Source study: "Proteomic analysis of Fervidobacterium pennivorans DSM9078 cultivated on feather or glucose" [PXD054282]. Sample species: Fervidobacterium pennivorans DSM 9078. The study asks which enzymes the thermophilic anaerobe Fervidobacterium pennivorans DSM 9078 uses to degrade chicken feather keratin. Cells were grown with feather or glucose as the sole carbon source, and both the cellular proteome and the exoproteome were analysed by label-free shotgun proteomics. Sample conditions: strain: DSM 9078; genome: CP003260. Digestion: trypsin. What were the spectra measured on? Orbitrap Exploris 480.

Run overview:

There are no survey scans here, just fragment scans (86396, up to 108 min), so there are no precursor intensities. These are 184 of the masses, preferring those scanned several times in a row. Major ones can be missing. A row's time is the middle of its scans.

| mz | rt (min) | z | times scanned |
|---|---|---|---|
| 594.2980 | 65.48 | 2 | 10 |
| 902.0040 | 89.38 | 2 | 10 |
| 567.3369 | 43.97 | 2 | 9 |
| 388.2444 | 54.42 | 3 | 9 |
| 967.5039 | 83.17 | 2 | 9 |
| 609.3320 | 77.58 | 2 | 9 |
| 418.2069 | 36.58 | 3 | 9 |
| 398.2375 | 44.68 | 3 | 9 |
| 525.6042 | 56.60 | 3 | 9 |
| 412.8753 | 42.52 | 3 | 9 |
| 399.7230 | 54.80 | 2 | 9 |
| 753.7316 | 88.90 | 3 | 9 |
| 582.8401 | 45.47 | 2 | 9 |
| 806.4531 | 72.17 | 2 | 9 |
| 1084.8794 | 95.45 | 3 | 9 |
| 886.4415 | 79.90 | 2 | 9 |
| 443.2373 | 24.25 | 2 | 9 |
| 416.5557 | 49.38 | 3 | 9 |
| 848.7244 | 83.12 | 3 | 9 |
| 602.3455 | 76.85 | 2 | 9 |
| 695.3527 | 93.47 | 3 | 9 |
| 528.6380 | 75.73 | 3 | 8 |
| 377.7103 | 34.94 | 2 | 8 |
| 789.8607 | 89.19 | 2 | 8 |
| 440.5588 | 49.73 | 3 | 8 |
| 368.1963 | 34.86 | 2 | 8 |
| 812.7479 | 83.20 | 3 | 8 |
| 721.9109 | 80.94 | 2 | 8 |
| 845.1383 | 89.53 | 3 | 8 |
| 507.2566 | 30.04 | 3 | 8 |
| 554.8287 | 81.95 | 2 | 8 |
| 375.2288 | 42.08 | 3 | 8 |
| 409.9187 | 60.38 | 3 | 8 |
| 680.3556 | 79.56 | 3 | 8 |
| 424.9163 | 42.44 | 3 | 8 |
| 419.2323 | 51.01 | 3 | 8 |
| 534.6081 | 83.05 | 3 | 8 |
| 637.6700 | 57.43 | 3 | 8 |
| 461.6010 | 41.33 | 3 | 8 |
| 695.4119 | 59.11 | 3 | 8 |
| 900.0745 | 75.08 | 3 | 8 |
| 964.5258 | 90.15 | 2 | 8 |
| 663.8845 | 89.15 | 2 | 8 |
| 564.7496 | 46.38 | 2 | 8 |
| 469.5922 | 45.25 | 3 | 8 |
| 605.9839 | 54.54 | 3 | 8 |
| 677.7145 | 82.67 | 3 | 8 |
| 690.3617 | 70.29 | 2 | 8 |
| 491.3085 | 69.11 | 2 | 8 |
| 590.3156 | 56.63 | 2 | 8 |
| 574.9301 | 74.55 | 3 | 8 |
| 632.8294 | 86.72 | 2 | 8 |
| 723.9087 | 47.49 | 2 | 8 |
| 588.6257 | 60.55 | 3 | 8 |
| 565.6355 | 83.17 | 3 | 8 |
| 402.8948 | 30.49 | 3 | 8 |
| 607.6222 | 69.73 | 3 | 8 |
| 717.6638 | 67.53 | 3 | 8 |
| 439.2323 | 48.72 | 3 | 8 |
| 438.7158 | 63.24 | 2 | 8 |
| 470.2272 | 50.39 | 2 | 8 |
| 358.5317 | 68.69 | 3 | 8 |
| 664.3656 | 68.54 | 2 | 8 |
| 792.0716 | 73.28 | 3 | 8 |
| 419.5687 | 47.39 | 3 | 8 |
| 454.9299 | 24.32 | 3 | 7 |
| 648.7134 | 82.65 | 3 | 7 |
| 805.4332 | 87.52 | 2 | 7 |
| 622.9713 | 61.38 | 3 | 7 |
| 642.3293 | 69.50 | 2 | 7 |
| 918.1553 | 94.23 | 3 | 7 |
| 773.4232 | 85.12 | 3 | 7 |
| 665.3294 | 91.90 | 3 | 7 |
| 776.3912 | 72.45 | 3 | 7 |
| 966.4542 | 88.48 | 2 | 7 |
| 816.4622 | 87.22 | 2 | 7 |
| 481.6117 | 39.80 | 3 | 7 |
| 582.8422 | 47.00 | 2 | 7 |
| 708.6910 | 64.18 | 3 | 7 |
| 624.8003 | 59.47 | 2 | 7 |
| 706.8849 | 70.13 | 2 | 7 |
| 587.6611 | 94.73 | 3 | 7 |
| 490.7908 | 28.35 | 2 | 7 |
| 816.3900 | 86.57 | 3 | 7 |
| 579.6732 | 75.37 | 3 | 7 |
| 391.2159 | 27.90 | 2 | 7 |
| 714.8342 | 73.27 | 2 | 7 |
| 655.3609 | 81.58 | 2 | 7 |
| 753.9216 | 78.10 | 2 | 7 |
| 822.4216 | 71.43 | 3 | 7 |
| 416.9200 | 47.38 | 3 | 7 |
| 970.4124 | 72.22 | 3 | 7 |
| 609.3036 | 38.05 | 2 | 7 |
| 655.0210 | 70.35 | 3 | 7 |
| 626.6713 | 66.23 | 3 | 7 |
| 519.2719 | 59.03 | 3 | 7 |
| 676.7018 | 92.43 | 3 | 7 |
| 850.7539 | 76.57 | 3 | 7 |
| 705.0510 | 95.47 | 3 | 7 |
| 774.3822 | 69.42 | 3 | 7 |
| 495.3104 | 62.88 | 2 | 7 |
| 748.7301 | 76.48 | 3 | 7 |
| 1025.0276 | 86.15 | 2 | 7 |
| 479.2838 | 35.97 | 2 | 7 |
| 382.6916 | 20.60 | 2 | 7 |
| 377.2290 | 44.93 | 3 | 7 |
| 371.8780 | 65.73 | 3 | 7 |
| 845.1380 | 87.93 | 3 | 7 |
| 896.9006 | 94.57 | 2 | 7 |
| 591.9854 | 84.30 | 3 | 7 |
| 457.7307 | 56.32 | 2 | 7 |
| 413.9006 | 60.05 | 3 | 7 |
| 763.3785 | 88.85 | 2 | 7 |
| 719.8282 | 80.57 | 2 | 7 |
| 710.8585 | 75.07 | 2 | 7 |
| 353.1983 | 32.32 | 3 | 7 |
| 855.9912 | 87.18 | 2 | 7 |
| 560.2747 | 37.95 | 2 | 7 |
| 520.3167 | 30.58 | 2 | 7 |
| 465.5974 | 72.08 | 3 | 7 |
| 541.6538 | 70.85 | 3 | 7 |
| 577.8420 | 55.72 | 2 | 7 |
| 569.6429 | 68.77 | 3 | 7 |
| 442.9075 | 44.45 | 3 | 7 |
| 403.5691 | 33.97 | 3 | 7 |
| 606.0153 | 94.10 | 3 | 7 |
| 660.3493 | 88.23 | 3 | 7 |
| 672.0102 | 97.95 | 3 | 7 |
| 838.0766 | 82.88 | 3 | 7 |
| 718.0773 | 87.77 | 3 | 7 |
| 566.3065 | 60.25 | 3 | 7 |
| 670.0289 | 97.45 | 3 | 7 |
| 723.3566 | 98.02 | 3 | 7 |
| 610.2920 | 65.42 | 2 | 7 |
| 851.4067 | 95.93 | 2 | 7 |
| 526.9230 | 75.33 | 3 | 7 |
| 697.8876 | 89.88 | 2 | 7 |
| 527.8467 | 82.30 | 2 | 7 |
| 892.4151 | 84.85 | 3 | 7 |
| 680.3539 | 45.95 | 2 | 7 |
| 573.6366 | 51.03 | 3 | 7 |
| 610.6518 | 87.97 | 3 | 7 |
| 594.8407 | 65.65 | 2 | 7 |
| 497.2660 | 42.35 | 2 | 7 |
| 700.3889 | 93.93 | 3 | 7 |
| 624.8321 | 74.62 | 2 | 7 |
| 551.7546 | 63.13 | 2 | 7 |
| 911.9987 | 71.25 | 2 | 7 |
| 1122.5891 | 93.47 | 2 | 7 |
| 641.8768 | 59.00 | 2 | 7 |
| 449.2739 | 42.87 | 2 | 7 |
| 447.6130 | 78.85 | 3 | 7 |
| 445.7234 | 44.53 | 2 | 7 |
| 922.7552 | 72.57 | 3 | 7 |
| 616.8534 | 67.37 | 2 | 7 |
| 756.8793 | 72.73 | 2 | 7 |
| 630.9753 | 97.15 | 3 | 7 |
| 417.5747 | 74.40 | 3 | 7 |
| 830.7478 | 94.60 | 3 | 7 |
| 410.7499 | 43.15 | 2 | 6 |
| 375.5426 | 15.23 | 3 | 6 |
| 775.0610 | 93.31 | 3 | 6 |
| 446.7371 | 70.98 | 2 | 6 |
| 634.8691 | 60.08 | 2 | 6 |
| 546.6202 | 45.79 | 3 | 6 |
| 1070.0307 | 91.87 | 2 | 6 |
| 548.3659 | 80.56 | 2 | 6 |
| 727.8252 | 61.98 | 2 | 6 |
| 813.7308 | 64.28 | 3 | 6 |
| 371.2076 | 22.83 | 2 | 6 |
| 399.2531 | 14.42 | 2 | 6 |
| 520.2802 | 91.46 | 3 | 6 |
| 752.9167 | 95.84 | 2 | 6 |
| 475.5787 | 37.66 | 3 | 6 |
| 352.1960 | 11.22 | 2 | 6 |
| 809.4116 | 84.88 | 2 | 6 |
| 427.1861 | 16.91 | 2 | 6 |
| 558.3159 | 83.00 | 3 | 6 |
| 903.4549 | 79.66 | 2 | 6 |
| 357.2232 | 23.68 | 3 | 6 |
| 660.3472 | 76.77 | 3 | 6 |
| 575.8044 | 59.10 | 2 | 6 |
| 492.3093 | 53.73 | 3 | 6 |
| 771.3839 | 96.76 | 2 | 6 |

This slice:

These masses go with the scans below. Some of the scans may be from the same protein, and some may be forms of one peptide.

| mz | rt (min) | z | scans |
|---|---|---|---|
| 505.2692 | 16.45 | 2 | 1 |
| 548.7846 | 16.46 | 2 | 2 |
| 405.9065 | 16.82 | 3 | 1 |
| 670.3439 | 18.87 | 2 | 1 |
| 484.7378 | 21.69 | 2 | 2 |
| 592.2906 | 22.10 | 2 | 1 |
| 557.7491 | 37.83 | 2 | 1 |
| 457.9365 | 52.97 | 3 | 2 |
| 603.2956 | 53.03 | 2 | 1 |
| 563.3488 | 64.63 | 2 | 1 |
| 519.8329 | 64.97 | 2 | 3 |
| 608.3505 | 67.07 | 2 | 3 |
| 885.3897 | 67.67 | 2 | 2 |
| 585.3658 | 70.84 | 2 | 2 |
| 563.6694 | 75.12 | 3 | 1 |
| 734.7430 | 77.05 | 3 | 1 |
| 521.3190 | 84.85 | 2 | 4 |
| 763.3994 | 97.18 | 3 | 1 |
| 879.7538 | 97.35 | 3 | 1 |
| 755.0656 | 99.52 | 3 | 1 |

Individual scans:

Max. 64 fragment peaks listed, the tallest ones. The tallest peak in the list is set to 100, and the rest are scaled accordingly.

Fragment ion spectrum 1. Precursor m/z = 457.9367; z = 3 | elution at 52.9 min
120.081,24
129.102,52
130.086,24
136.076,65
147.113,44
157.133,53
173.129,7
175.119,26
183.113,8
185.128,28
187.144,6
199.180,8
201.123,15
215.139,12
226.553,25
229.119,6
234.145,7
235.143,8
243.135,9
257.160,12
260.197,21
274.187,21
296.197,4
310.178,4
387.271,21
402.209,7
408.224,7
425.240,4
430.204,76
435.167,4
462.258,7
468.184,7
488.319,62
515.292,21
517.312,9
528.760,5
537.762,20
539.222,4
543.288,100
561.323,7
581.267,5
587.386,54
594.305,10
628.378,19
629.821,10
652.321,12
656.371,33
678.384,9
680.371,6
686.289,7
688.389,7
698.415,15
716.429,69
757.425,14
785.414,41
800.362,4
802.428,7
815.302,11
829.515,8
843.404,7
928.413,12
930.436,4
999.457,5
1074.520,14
Peaks accounted for:
- 175.119: y1
- 274.187: y2
- 387.271: y3
- 488.319: y4
- 587.386: y5
- 716.429: y6
- 829.515: y7
- 430.204: b4
- 543.288: b5
- 656.371: b6
- 785.414: b7
- 257.160: y2-17
- 698.415: y6-18
- 402.209: a4
- 515.292: a5
- 628.378: a6
- 757.425: a7
- 173.129: VT-28 internal
- 183.113: VT-18 internal
- 187.144: TI-28 internal
- 201.123: VT internal
- 215.139: TI internal
- 229.119: EV internal
- 243.135: EI internal
Ranking:
1. RGSEIIEVTIVR, 99%
From: C-terminal processing peptidase (Ferpe_1946, H9UEQ2)

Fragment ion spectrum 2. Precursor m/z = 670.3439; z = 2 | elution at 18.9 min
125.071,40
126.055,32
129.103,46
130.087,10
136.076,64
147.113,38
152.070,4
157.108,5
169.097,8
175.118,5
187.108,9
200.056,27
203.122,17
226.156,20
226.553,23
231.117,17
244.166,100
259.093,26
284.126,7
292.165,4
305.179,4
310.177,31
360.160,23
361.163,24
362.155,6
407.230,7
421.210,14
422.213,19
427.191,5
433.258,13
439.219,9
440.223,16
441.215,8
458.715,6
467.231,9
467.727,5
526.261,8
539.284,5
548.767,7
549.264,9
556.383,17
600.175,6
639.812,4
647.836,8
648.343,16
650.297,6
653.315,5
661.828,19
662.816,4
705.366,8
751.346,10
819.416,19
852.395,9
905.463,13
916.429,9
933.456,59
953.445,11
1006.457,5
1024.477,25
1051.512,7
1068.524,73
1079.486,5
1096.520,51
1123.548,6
Peaks accounted for:
- 147.113: y1
- 244.166: y2
- 407.230: y3
- 433.258: b3
- 648.343: b5
- 705.366: b6
- 819.416: b7
- 933.456: b8
- 467.231: b8^2
- 1096.520: b9
- 548.767: b9^2
- 129.103: y1-18
- 130.087: y1-17
- 226.156: y2-18
- 916.429: b8-17
- 458.715: b8-17^2
- 1079.486: b9-17
- 905.463: a8
- 1068.524: a9
- 661.828: precursor-17^2
- 136.076: imm. Y
- 549.264: b9^2 isotope
Ranking:
1. RYISQGNNYPK, 99%
From: C-terminal processing peptidase (Ferpe_1946, H9UEQ2)

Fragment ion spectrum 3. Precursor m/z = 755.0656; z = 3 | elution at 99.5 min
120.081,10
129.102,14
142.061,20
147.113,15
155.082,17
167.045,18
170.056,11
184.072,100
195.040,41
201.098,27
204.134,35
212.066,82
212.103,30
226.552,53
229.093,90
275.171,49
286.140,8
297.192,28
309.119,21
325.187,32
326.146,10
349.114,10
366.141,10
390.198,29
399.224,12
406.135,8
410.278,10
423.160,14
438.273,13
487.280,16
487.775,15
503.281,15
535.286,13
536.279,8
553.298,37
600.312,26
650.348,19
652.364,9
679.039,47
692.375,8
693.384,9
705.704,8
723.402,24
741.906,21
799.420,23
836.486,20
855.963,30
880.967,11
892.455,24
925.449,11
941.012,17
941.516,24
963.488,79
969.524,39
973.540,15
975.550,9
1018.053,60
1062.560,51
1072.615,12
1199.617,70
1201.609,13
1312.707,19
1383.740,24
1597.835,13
Peaks accounted for:
- 147.113: y1
- 204.134: y2
- 275.171: y3
- 390.198: y4
- 503.281: y5
- 650.348: y6
- 892.455: y8
- 963.488: y9
- 1062.560: y10
- 1199.617: y11
- 600.312: y11^2
- 1312.707: y12
- 1383.740: y13
- 692.375: y13^2
- 741.906: y14^2
- 1597.835: y15
- 799.420: y15^2
- 855.963: y16^2
- 941.012: y18^2
- 969.524: y19^2
- 1018.053: y20^2
- 679.039: y20^3
- 229.093: b2
- 326.146: b3
- 129.102: y1-18
- 212.066: b2-17
- 309.119: b3-17
- 366.141: b4-17
- 423.160: b5-17
- 201.098: a2
- 155.082: PG internal
- 212.103: NP internal
- 286.140: DVA internal
- 325.187: PGGL internal
- 399.224: GLLD internal
- 438.273: PGGLL internal
- 553.298: PGGLLD internal
- 120.081: imm. F
- 941.516: y18^2 isotope
Ranking:
1. NNPGGLLDVAIHVANQFLDAGK, 99%
From: C-terminal processing peptidase (Ferpe_1946, H9UEQ2)

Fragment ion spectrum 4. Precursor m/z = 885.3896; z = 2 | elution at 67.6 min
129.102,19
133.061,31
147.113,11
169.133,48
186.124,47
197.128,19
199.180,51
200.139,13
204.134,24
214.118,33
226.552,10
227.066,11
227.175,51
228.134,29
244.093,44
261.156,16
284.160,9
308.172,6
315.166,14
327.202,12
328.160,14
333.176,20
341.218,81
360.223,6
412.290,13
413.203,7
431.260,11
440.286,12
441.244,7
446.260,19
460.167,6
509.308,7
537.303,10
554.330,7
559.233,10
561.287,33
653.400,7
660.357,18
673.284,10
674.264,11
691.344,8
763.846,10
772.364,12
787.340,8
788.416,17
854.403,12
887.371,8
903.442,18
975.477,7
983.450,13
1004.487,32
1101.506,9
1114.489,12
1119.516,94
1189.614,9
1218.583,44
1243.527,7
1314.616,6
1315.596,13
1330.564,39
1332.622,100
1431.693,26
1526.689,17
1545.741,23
Peaks accounted for:
- 147.113: y1
- 261.156: y2
- 360.223: y3
- 431.260: y4
- 691.344: y6
- 854.403: y7
- 983.450: y8
- 1114.489: y9
- 1243.527: y10
- 1330.564: y11
- 1526.689: y13
- 763.846: y13^2
- 244.093: b2
- 129.102: y1-18
- 227.066: b2-17
Ranking:
1. DQPVSEMEYMEAVNK, 99%
From: C-terminal processing peptidase (Ferpe_1946, H9UEQ2)

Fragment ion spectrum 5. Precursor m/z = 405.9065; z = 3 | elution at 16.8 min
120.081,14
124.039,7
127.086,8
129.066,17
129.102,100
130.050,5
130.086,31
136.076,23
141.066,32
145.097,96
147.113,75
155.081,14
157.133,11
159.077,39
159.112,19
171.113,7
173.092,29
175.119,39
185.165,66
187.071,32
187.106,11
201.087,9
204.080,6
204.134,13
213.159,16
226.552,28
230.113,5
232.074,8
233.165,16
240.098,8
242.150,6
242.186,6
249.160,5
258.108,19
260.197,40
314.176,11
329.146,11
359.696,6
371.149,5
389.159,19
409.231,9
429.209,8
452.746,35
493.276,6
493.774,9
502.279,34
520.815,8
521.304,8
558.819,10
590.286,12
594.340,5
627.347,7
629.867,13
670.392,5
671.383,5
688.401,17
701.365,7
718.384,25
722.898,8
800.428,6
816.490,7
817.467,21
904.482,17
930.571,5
Peaks accounted for:
- 147.113: y1
- 204.134: y2
- 590.286: y5
- 718.384: y6
- 359.696: y6^2
- 409.231: y7^2
- 904.482: y8
- 452.746: y8^2
- 502.279: y9^2
- 558.819: y10^2
- 213.159: b2
- 129.102: y1-18
- 130.086: y1-17
- 187.106: y2-17
- 701.365: y6-17
- 800.428: y7-17
- 493.276: y9-18^2
- 185.165: a2
Ranking:
1. VIVSVKDRDGK, 99%
From: C-terminal processing peptidase (Ferpe_1946, H9UEQ2)

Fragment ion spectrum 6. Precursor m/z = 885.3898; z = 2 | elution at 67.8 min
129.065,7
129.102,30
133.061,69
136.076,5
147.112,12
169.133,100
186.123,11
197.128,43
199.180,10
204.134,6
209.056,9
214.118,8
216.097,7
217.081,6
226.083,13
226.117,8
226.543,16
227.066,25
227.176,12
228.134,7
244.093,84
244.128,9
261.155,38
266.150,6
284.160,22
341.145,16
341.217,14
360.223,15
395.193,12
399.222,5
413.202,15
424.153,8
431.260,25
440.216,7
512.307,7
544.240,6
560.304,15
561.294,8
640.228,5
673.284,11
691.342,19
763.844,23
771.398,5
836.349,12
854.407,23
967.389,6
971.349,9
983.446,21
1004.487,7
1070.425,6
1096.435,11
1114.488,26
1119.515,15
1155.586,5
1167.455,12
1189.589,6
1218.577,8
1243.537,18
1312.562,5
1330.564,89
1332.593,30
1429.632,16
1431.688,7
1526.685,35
Same precursor as scan 4 and at about the same time. The peaks in common include that scan's y6, y7, y8, y9, y10, y11, y13 and y13^2.
Peaks accounted for:
- 147.112: y1
- 261.155: y2
- 360.223: y3
- 431.260: y4
- 560.304: y5
- 691.342: y6
- 854.407: y7
- 983.446: y8
- 1114.488: y9
- 1243.537: y10
- 1330.564: y11
- 1429.632: y12
- 1526.685: y13
- 763.844: y13^2
- 244.093: b2
- 341.145: b3
- 440.216: b4
- 129.102: y1-18
- 244.128: y2-17
- 1312.562: y11-18
- 226.083: b2-18
- 227.066: b2-17
- 216.097: a2
- 169.133: PV-28 internal
- 186.123: VN-28 internal
- 197.128: PV internal
- 214.118: VN internal
- 217.081: SE internal
- 226.117: QP internal
- 266.150: PVS-18 internal
- 284.160: PVS internal
- 413.202: PVSE internal
- 424.153: MEY internal
- 544.240: PVSEM internal
- 673.284: PVSEME internal
- 136.076: imm. Y
Ranking:
1. DQPVSEMEYMEAVNK, 99%
From: C-terminal processing peptidase (Ferpe_1946, H9UEQ2)

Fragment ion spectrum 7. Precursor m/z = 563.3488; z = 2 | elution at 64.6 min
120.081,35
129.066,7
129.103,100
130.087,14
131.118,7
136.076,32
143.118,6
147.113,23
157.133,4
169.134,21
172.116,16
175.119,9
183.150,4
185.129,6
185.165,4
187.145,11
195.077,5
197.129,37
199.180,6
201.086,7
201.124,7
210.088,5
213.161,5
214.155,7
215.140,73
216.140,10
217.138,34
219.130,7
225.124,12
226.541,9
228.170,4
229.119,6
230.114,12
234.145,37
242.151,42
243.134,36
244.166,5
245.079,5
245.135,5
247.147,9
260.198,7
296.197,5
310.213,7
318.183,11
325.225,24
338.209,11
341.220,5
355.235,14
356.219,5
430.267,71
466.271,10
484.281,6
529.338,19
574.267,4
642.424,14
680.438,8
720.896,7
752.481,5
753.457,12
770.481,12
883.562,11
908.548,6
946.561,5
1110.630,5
Peaks accounted for:
- 234.145: y2
- 430.267: y4
- 529.338: y5
- 642.424: y6
- 770.481: y7
- 883.562: y8
- 243.134: b2
- 356.219: b3
- 484.281: b4
- 753.457: y7-17
- 225.124: b2-18
- 338.209: b3-18
- 466.271: b4-18
- 215.140: a2
- 296.197: VPV internal
- 310.213: IVP internal
- 325.225: PVK internal
- 341.220: QIV internal
- 355.235: IIQ internal
Ranking:
1. EIIQIVPVKS, 99%
From: C-terminal processing peptidase (Ferpe_1946, H9UEQ2)

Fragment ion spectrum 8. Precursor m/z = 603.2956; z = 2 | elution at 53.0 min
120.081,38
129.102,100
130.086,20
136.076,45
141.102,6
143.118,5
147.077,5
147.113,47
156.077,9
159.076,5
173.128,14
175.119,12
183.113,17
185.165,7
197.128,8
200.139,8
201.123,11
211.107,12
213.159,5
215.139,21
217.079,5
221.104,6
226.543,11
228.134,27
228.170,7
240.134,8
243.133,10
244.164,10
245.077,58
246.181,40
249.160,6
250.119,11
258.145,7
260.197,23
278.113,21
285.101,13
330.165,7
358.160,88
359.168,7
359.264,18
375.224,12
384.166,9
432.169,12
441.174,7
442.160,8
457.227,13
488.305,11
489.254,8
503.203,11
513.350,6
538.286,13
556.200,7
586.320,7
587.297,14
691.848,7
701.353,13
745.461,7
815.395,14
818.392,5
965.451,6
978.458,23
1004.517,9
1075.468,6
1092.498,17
Peaks accounted for:
- 147.113: y1
- 260.197: y2
- 375.224: y3
- 538.286: y4
- 701.353: y5
- 815.395: y6
- 978.458: y7
- 1092.498: y8
- 228.134: b2
- 129.102: y1-18
- 130.086: y1-17
- 1075.468: y8-17
- 211.107: b2-17
- 200.139: a2
- 441.174: YNY internal
- 442.160: YYD internal
- 556.200: NYYD internal
- 136.076: imm. Y
Ranking:
1. INYNYYDIK, 99%
From: C-terminal processing peptidase (Ferpe_1946, H9UEQ2)

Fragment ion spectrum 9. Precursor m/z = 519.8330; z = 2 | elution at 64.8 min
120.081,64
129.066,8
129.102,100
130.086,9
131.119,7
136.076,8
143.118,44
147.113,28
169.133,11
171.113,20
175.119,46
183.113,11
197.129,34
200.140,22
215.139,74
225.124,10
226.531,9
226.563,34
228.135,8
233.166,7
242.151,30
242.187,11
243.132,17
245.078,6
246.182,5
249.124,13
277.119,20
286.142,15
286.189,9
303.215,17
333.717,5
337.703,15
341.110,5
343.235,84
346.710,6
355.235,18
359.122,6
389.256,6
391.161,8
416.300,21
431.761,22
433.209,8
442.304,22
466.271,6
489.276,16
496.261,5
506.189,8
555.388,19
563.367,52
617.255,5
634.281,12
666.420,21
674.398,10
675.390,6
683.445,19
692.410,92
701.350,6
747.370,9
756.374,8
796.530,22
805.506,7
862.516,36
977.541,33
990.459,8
Against scan 7, the neutral mass is about 87.03 Da lighter. Shared peaks include that scan's b2. Shifted by that mass: that scan's y2 to 147.113 (y1 here), y4 to 343.235 (y3 here), y5 to 442.304 (y4 here), y6 to 555.388 (y5 here), y7 to 683.445 (y6 here).
Peaks accounted for:
- 147.113: y1
- 246.182: y2
- 343.235: y3
- 442.304: y4
- 555.388: y5
- 683.445: y6
- 796.530: y7
- 243.132: b2
- 129.102: y1-18
- 130.086: y1-17
- 666.420: y6-17
- 333.717: y6-17^2
- 225.124: b2-18
- 466.271: b4-18
- 215.139: a2
- 355.235: IIQ internal
Ranking:
1. EIIQIVPVK, 99%
From: C-terminal processing peptidase (Ferpe_1946, H9UEQ2)

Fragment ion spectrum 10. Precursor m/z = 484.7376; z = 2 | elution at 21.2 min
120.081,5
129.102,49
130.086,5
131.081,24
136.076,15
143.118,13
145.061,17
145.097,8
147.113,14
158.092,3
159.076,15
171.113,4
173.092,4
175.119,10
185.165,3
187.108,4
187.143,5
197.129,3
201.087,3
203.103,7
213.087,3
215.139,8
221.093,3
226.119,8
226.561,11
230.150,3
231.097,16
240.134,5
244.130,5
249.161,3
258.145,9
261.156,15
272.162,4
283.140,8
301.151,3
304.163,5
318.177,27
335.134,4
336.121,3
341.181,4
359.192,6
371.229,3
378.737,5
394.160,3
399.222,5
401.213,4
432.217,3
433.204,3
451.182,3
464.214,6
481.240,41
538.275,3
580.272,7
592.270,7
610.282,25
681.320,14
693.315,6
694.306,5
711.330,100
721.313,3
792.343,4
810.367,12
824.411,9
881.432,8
Peaks accounted for:
- 147.113: y1
- 261.156: y2
- 318.177: y3
- 481.240: y4
- 610.282: y5
- 711.330: y6
- 824.411: y7
- 881.432: y8
- 145.061: b2
- 258.145: b3
- 359.192: b4
- 129.102: y1-18
- 130.086: y1-17
- 244.130: y2-17
- 301.151: y3-17
- 464.214: y4-17
- 592.270: y5-18
- 693.315: y6-18
- 694.306: y6-17
- 432.217: y8-18^2
- 240.134: b3-18
- 341.181: b4-18
- 230.150: a3
- 143.118: GI-28 internal
- 171.113: GI internal
- 187.143: IT-28 internal
- 197.129: IT-18 internal
- 203.103: TE-28 internal
- 213.087: TE-18 internal
- 215.139: IT internal
- 221.093: YG internal
- 231.097: TE internal
- 272.162: GIT internal
- 335.134: YGN internal
- 394.160: TEY internal
- 451.182: TEYG internal
- 136.076: imm. Y
Ranking:
1. SGITEYGNK, 99%
From: C-terminal processing peptidase (Ferpe_1946, H9UEQ2)

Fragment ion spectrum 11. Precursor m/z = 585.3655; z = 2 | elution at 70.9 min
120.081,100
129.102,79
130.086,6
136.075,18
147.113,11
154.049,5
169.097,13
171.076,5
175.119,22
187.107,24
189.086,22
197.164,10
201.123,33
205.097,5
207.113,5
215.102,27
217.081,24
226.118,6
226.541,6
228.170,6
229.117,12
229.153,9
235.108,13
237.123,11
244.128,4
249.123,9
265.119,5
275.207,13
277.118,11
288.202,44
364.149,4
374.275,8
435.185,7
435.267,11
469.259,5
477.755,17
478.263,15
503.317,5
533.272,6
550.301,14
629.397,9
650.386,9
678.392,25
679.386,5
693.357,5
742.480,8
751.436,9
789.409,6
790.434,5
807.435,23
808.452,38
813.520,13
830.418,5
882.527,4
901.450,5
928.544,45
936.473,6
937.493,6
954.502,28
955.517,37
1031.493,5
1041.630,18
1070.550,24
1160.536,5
Peaks accounted for:
- 175.119: y1
- 288.202: y2
- 629.397: y5
- 742.480: y6
- 813.520: y7
- 928.544: y8
- 1041.630: y9
- 882.527: b8
Ranking:
1. KIDALILDLR, 99%
From: C-terminal processing peptidase (Ferpe_1946, H9UEQ2)

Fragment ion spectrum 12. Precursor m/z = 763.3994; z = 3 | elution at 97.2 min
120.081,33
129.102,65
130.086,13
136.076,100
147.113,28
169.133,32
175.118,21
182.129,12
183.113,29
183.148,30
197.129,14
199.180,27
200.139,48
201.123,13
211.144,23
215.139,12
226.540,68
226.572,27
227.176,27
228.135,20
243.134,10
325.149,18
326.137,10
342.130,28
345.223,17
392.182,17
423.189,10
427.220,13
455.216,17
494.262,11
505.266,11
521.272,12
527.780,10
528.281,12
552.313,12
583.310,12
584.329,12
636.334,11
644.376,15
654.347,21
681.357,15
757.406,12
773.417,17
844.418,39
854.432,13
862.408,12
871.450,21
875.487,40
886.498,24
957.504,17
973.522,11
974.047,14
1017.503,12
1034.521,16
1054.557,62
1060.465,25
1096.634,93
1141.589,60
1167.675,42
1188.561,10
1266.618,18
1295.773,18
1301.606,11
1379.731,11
Peaks accounted for:
- 175.118: y1
- 552.313: y4
- 681.357: y5
- 844.418: y6
- 957.504: y7
- 1054.557: y8
- 527.780: y8^2
- 1141.589: y9
- 757.406: b7
- 871.450: b8
- 1034.521: b9
- 854.432: b8-17
- 427.220: b8-18^2
- 136.076: imm. Y
- 528.281: y8^2 isotope
Ranking:
1. ASDKELLNYISPLYETLYR, 99%
From: C-terminal processing peptidase (Ferpe_1946, H9UEQ2)

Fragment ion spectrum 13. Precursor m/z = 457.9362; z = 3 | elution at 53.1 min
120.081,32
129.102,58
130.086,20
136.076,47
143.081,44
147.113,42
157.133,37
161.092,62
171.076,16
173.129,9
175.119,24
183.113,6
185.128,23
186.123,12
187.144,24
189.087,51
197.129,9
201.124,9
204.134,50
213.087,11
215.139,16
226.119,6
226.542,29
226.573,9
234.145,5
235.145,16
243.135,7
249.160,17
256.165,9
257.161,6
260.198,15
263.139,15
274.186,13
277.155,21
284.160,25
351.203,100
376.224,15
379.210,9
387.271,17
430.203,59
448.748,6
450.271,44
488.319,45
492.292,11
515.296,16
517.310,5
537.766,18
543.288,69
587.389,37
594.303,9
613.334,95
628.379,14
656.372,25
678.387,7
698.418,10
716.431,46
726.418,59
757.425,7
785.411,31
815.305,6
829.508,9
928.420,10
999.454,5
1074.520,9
Same precursor as scan 1 and at about the same time. The peaks in common include that scan's b7, y1, y2, y3, y4, y5, y6 and y7.
Peaks accounted for:
- 175.119: y1
- 274.186: y2
- 387.271: y3
- 488.319: y4
- 587.389: y5
- 716.431: y6
- 829.508: y7
- 430.203: b4
- 543.288: b5
- 656.372: b6
- 785.411: b7
- 257.161: y2-17
- 698.418: y6-18
- 263.139: b5-18^2
- 515.296: a5
- 628.379: a6
Ranking:
1. RGSEIIEVTIVR, 99%
From: C-terminal processing peptidase (Ferpe_1946, H9UEQ2)
Likely also present: STIYVFGK (2+, m/z 457.75): y1 147.113, b2 189.087, y2 204.134, y3 351.203, y4 450.271, y5 613.334, y6 726.418

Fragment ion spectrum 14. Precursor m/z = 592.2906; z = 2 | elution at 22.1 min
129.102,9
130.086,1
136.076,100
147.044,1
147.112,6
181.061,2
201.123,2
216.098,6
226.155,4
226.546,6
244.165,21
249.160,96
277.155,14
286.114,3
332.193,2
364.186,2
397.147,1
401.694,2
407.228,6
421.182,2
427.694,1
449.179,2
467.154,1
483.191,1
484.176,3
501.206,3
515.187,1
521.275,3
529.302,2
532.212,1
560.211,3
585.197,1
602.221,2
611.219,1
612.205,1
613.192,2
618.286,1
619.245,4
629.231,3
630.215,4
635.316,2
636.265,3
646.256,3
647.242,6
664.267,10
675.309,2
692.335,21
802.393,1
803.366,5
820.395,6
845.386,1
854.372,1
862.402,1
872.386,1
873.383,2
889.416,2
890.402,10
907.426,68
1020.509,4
Compared with scan 2, the neutral mass is about 156.11 Da lighter. Recurring here: that scan's y1, y2 and y3. Moved by the same mass: that scan's b3 to 277.155 (b2 here).
Peaks accounted for:
- 147.112: y1
- 244.165: y2
- 407.228: y3
- 521.275: y4
- 635.316: y5
- 692.335: y6
- 820.395: y7
- 907.426: y8
- 1020.509: y9
- 277.155: b2
- 364.186: b3
- 129.102: y1-18
- 130.086: y1-17
- 226.155: y2-18
- 618.286: y5-17
- 675.309: y6-17
- 803.366: y7-17
- 889.416: y8-18
- 890.402: y8-17
- 249.160: a2
- 201.123: IS internal
- 216.098: SQ internal
- 286.114: GNN internal
- 449.179: GNNY internal
- 136.076: imm. Y
Ranking:
1. YISQGNNYPK, 99%
From: C-terminal processing peptidase (Ferpe_1946, H9UEQ2)

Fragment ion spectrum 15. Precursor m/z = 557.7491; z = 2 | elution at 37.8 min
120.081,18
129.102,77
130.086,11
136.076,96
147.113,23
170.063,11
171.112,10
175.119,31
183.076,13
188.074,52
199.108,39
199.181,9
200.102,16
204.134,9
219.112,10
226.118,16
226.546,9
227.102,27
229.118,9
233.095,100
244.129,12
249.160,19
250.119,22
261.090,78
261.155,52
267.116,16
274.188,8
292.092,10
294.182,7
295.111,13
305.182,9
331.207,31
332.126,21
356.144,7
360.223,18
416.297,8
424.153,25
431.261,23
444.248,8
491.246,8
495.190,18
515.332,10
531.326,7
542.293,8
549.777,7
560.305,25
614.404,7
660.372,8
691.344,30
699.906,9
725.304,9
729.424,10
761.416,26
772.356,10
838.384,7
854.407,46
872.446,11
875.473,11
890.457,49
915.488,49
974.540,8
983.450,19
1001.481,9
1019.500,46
Compared with scan 4, this peptide measures about 655.28 Da lighter. The peaks in common include scan 4's y1, y2, y3, y4, y6, y7 and y8.
Peaks accounted for:
- 147.113: y1
- 261.155: y2
- 360.223: y3
- 431.261: y4
- 560.305: y5
- 691.344: y6
- 854.407: y7
- 983.450: y8
- 261.090: b2
- 424.153: b3
- 129.102: y1-18
- 130.086: y1-17
- 244.129: y2-17
- 542.293: y5-18
- 233.095: a2
- 332.126: MEA internal
- 495.190: YMEA internal
- 136.076: imm. Y
Ranking:
1. MEYMEAVNK, 99%
From: C-terminal processing peptidase (Ferpe_1946, H9UEQ2)

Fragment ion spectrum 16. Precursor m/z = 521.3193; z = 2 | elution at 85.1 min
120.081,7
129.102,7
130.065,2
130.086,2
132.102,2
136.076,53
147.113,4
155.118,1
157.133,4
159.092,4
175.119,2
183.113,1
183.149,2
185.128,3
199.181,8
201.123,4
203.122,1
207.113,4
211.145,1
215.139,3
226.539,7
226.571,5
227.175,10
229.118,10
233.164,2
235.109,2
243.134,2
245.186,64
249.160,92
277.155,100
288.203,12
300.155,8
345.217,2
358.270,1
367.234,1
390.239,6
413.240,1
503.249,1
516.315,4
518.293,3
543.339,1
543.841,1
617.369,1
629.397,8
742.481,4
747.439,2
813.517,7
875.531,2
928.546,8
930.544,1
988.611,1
Against scan 11, this peptide measures about 128.09 Da lighter. Recurring here: that scan's y1, y2, y5, y6, y7 and y8.
Peaks accounted for:
- 175.119: y1
- 288.203: y2
- 516.315: y4
- 629.397: y5
- 742.481: y6
- 813.517: y7
- 928.546: y8
- 229.118: b2
- 300.155: b3
- 413.240: b4
- 201.123: a2
Ranking:
1. IDALILDLR, 90%
From: C-terminal processing peptidase (Ferpe_1946, H9UEQ2)

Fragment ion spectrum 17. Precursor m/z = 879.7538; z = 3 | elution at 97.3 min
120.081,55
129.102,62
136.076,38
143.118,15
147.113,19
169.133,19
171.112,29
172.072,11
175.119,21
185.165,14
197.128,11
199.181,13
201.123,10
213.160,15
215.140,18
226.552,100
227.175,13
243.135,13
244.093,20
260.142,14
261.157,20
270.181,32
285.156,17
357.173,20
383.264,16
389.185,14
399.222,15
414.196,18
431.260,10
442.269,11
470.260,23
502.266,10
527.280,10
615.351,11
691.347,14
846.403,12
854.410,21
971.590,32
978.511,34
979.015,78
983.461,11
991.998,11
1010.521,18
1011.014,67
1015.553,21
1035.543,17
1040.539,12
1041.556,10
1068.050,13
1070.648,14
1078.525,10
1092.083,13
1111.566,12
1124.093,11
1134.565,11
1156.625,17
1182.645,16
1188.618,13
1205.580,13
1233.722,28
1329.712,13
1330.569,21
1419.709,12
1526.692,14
Compared with scan 6, this peptide measures about 867.47 Da heavier. Shared peaks include scan 6's y1, y2, y4, y6, y7, y8, y11 and y13. Moved by the same mass: that scan's b2 to 1111.566 (b11 here).
Peaks accounted for:
- 147.113: y1
- 261.157: y2
- 431.260: y4
- 691.347: y6
- 854.410: y7
- 983.461: y8
- 1330.569: y11
- 1526.692: y13
- 244.093: b3
- 357.173: b4
- 470.260: b5
- 1111.566: b11
- 129.102: y1-18
- 442.269: a5
- 136.076: imm. Y
Ranking:
1. AGDLIIGIDDQPVSEMEYMEAVNK, 90%
From: C-terminal processing peptidase (Ferpe_1946, H9UEQ2)

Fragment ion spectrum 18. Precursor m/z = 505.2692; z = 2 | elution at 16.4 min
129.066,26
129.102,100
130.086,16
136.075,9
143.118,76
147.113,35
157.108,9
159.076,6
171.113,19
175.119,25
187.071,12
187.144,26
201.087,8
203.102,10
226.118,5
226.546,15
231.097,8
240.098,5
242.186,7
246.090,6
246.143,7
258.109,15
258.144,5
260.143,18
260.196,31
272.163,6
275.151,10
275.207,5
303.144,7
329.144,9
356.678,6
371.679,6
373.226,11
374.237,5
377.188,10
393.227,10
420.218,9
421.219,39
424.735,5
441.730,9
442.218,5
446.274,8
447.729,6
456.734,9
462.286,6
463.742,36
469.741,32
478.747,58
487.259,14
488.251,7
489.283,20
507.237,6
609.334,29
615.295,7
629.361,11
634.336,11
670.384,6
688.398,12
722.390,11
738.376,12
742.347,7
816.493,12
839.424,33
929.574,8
Peaks accounted for:
- 147.113: y1
- 275.207: y2
- 446.274: y4
- 609.334: y5
- 738.376: y6
- 839.424: y7
- 420.218: y7^2
- 171.113: b2
- 272.163: b3
- 129.102: y1-18
- 130.086: y1-17
- 143.118: a2
- 136.075: imm. Y
Ranking:
1. GITEYGNKK, 99%
From: C-terminal processing peptidase (Ferpe_1946, H9UEQ2)

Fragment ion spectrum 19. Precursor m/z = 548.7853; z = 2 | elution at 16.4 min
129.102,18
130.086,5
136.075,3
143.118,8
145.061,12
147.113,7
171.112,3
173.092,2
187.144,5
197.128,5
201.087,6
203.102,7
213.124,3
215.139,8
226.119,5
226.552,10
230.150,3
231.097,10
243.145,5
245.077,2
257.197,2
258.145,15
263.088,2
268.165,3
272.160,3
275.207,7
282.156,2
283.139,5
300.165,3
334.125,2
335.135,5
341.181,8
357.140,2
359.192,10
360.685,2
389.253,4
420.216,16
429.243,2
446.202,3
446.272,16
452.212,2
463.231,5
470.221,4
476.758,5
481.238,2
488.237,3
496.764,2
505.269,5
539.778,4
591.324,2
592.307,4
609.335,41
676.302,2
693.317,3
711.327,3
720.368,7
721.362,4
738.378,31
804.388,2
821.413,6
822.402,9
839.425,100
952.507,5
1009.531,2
Relative to scan 18, the neutral mass is about 87.03 Da heavier. Shared peaks include scan 18's y1, y2, y4, y5, y6, y7 and y7^2. Moved by the same mass: that scan's b2 to 258.145 (b3 here), b3 to 359.192 (b4 here).
Peaks accounted for:
- 147.113: y1
- 275.207: y2
- 389.253: y3
- 446.272: y4
- 609.335: y5
- 738.378: y6
- 839.425: y7
- 420.216: y7^2
- 952.507: y8
- 476.758: y8^2
- 1009.531: y9
- 505.269: y9^2
- 145.061: b2
- 258.145: b3
- 359.192: b4
- 488.237: b5
- 129.102: y1-18
- 130.086: y1-17
- 257.197: y2-18
- 429.243: y4-17
- 592.307: y5-17
- 720.368: y6-18
- 360.685: y6-18^2
- 821.413: y7-18
- 822.402: y7-17
- 341.181: b4-18
- 470.221: b5-18
- 230.150: a3
- 539.778: precursor-18^2
- 143.118: GI-28 internal
- 171.112: GI internal
- 187.144: IT-28 internal
- 197.128: IT-18 internal
- 203.102: TE-28 internal
- 215.139: IT internal
- 231.097: TE internal
- 243.145: NK internal
- 272.160: GIT internal
- 300.165: GNK internal
- 335.135: YGN internal
- 463.231: YGNK internal
- 136.075: imm. Y
Ranking:
1. SGITEYGNKK, 99%
From: C-terminal processing peptidase (Ferpe_1946, H9UEQ2)

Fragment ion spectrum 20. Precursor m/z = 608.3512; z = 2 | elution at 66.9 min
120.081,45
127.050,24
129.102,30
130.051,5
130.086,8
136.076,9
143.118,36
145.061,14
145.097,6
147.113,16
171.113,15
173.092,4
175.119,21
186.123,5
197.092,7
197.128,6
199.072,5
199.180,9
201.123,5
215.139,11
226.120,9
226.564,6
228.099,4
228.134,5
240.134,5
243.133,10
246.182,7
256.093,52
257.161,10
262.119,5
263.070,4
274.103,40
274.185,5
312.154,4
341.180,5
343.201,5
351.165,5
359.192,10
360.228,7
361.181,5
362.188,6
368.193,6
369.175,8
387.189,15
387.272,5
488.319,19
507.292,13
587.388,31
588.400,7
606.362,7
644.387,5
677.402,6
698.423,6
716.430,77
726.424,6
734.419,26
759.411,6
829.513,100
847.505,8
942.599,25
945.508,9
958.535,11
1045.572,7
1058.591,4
Compared with scan 13, the neutral mass is about 156.10 Da lighter. The peaks in common include that scan's y1, y2, y3, y4, y5, y6 and y7. Moved by the same mass: scan 13's b4 to 274.103 (b3 here), b5 to 387.189 (b4 here).
Peaks accounted for:
- 175.119: y1
- 274.185: y2
- 387.272: y3
- 488.319: y4
- 587.388: y5
- 716.430: y6
- 829.513: y7
- 942.599: y8
- 145.061: b2
- 274.103: b3
- 387.189: b4
- 257.161: y2-17
- 698.423: y6-18
- 127.050: b2-18
- 256.093: b3-18
- 369.175: b4-18
- 359.192: a4
- 197.128: TI-18 internal
- 201.123: VT internal
- 215.139: TI internal
- 243.133: EI internal
Ranking:
1. GSEIIEVTIVR, 99%
From: C-terminal processing peptidase (Ferpe_1946, H9UEQ2)

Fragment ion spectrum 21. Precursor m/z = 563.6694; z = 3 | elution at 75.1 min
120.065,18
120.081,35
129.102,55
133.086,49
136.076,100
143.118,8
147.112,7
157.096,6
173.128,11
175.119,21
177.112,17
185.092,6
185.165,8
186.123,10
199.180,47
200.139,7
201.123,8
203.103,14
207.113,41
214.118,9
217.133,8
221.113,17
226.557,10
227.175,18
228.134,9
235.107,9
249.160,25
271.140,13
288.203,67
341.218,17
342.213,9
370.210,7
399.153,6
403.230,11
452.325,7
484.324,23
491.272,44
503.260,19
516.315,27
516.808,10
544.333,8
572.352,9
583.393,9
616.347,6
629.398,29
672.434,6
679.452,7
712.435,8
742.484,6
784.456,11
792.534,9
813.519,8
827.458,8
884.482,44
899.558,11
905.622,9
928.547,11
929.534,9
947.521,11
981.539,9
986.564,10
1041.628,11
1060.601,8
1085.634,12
Relative to scan 11, the neutral mass is about 519.27 Da heavier. Recurring here: scan 11's y1, y2, y5, y6, y7, y8 and y9.
Peaks accounted for:
- 175.119: y1
- 288.203: y2
- 403.230: y3
- 516.315: y4
- 629.398: y5
- 742.484: y6
- 813.519: y7
- 928.547: y8
- 1041.628: y9
- 947.521: b8
- 1060.601: b9
- 249.160: a2
- 136.076: imm. Y
Ranking:
1. LYDKKIDALILDLR, 99%
From: C-terminal processing peptidase (Ferpe_1946, H9UEQ2)

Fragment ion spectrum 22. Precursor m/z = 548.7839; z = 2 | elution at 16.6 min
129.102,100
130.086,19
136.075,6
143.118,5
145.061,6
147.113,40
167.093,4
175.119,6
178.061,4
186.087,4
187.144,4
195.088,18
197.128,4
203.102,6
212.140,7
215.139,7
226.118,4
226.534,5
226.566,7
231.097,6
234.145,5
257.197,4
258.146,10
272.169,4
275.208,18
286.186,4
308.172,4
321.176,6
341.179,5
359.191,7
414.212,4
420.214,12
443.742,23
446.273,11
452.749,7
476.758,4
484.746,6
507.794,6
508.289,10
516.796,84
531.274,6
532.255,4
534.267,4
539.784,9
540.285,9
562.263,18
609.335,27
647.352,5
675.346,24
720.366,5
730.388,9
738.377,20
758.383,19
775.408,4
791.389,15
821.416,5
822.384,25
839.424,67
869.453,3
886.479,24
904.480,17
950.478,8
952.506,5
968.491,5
Same precursor as scan 19 and at about the same time. Recurring here: scan 19's y2, y4, y5, y6, y7, y7^2, y8 and y8^2.
Peaks accounted for:
- 147.113: y1
- 275.208: y2
- 446.273: y4
- 609.335: y5
- 738.377: y6
- 839.424: y7
- 420.214: y7^2
- 952.506: y8
- 476.758: y8^2
- 145.061: b2
- 258.146: b3
- 359.191: b4
- 129.102: y1-18
- 130.086: y1-17
- 257.197: y2-18
- 720.366: y6-18
- 821.416: y7-18
- 341.179: b4-18
- 539.784: precursor-18^2
- 136.075: imm. Y
- 540.285: precursor-18^2 isotope
Ranking:
1. SGITEYGNKK, 99%
From: C-terminal processing peptidase (Ferpe_1946, H9UEQ2)

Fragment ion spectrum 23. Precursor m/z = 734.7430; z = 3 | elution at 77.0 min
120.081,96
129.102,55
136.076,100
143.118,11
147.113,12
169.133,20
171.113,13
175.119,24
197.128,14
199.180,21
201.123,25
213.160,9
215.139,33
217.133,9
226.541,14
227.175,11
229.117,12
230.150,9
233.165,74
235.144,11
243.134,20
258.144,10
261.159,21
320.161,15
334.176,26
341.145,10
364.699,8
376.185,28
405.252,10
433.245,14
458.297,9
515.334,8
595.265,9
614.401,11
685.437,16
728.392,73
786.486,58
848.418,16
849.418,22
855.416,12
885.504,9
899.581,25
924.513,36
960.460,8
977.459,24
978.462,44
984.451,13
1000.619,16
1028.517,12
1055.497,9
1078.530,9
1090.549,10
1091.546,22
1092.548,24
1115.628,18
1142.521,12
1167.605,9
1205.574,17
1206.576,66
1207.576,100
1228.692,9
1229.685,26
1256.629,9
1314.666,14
Peaks accounted for:
- 147.113: y1
- 728.392: y6
- 364.699: y6^2
- 924.513: y8
- 1167.605: y10
- 1314.666: y11
- 171.113: b2
- 334.176: b3
- 433.245: b4
- 129.102: y1-18
- 258.144: y2-17
- 143.118: a2
- 405.252: a4
- 320.161: GYV internal
- 341.145: NEP internal
- 120.081: imm. F
- 136.076: imm. Y
Ranking:
1. IGYVLLTKFNEPVPNELQK, 90%
From: C-terminal processing peptidase (Ferpe_1946, H9UEQ2)

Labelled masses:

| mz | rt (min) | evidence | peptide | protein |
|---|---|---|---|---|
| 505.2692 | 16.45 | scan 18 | GITEYGNKK | C-terminal processing peptidase (H9UEQ2) |
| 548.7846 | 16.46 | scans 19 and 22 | SGITEYGNKK | C-terminal processing peptidase (H9UEQ2) |
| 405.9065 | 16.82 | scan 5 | VIVSVKDRDGK | C-terminal processing peptidase (H9UEQ2) |
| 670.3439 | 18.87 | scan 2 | RYISQGNNYPK | C-terminal processing peptidase (H9UEQ2) |
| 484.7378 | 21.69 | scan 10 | SGITEYGNK | C-terminal processing peptidase (H9UEQ2) |
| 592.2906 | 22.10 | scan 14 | YISQGNNYPK | C-terminal processing peptidase (H9UEQ2) |
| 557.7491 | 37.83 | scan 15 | MEYMEAVNK | C-terminal processing peptidase (H9UEQ2) |
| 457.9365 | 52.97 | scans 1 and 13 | RGSEIIEVTIVR | C-terminal processing peptidase (H9UEQ2) |
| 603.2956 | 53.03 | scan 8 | INYNYYDIK | C-terminal processing peptidase (H9UEQ2) |
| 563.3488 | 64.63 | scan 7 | EIIQIVPVKS | C-terminal processing peptidase (H9UEQ2) |
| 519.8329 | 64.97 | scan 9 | EIIQIVPVK | C-terminal processing peptidase (H9UEQ2) |
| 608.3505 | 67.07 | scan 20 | GSEIIEVTIVR | C-terminal processing peptidase (H9UEQ2) |
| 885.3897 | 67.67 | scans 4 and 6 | DQPVSEMEYMEAVNK | C-terminal processing peptidase (H9UEQ2) |
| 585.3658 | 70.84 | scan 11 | KIDALILDLR | C-terminal processing peptidase (H9UEQ2) |
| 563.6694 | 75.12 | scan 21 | LYDKKIDALILDLR | C-terminal processing peptidase (H9UEQ2) |
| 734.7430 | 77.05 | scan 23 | IGYVLLTKFNEPVPNELQK | C-terminal processing peptidase (H9UEQ2) |
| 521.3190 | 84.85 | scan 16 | IDALILDLR | C-terminal processing peptidase (H9UEQ2) |
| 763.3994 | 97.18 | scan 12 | ASDKELLNYISPLYETLYR | C-terminal processing peptidase (H9UEQ2) |
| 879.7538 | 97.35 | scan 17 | AGDLIIGIDDQPVSEMEYMEAVNK | C-terminal processing peptidase (H9UEQ2) |
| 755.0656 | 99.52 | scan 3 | NNPGGLLDVAIHVANQFLDAGK | C-terminal processing peptidase (H9UEQ2) |

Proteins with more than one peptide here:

- Scans 1, 2, 3, 4, 5, 6, 7, 8, 9, 10, 11, 12, 13, 14, 15, 16, 17, 18, 19, 20, 21, 22 and 23: 20 peptides of C-terminal processing peptidase (Ferpe_1946, H9UEQ2). These scans cover residues 28-55, 132-155, 170-219, 224-270 and 274-284 of its 407 residues.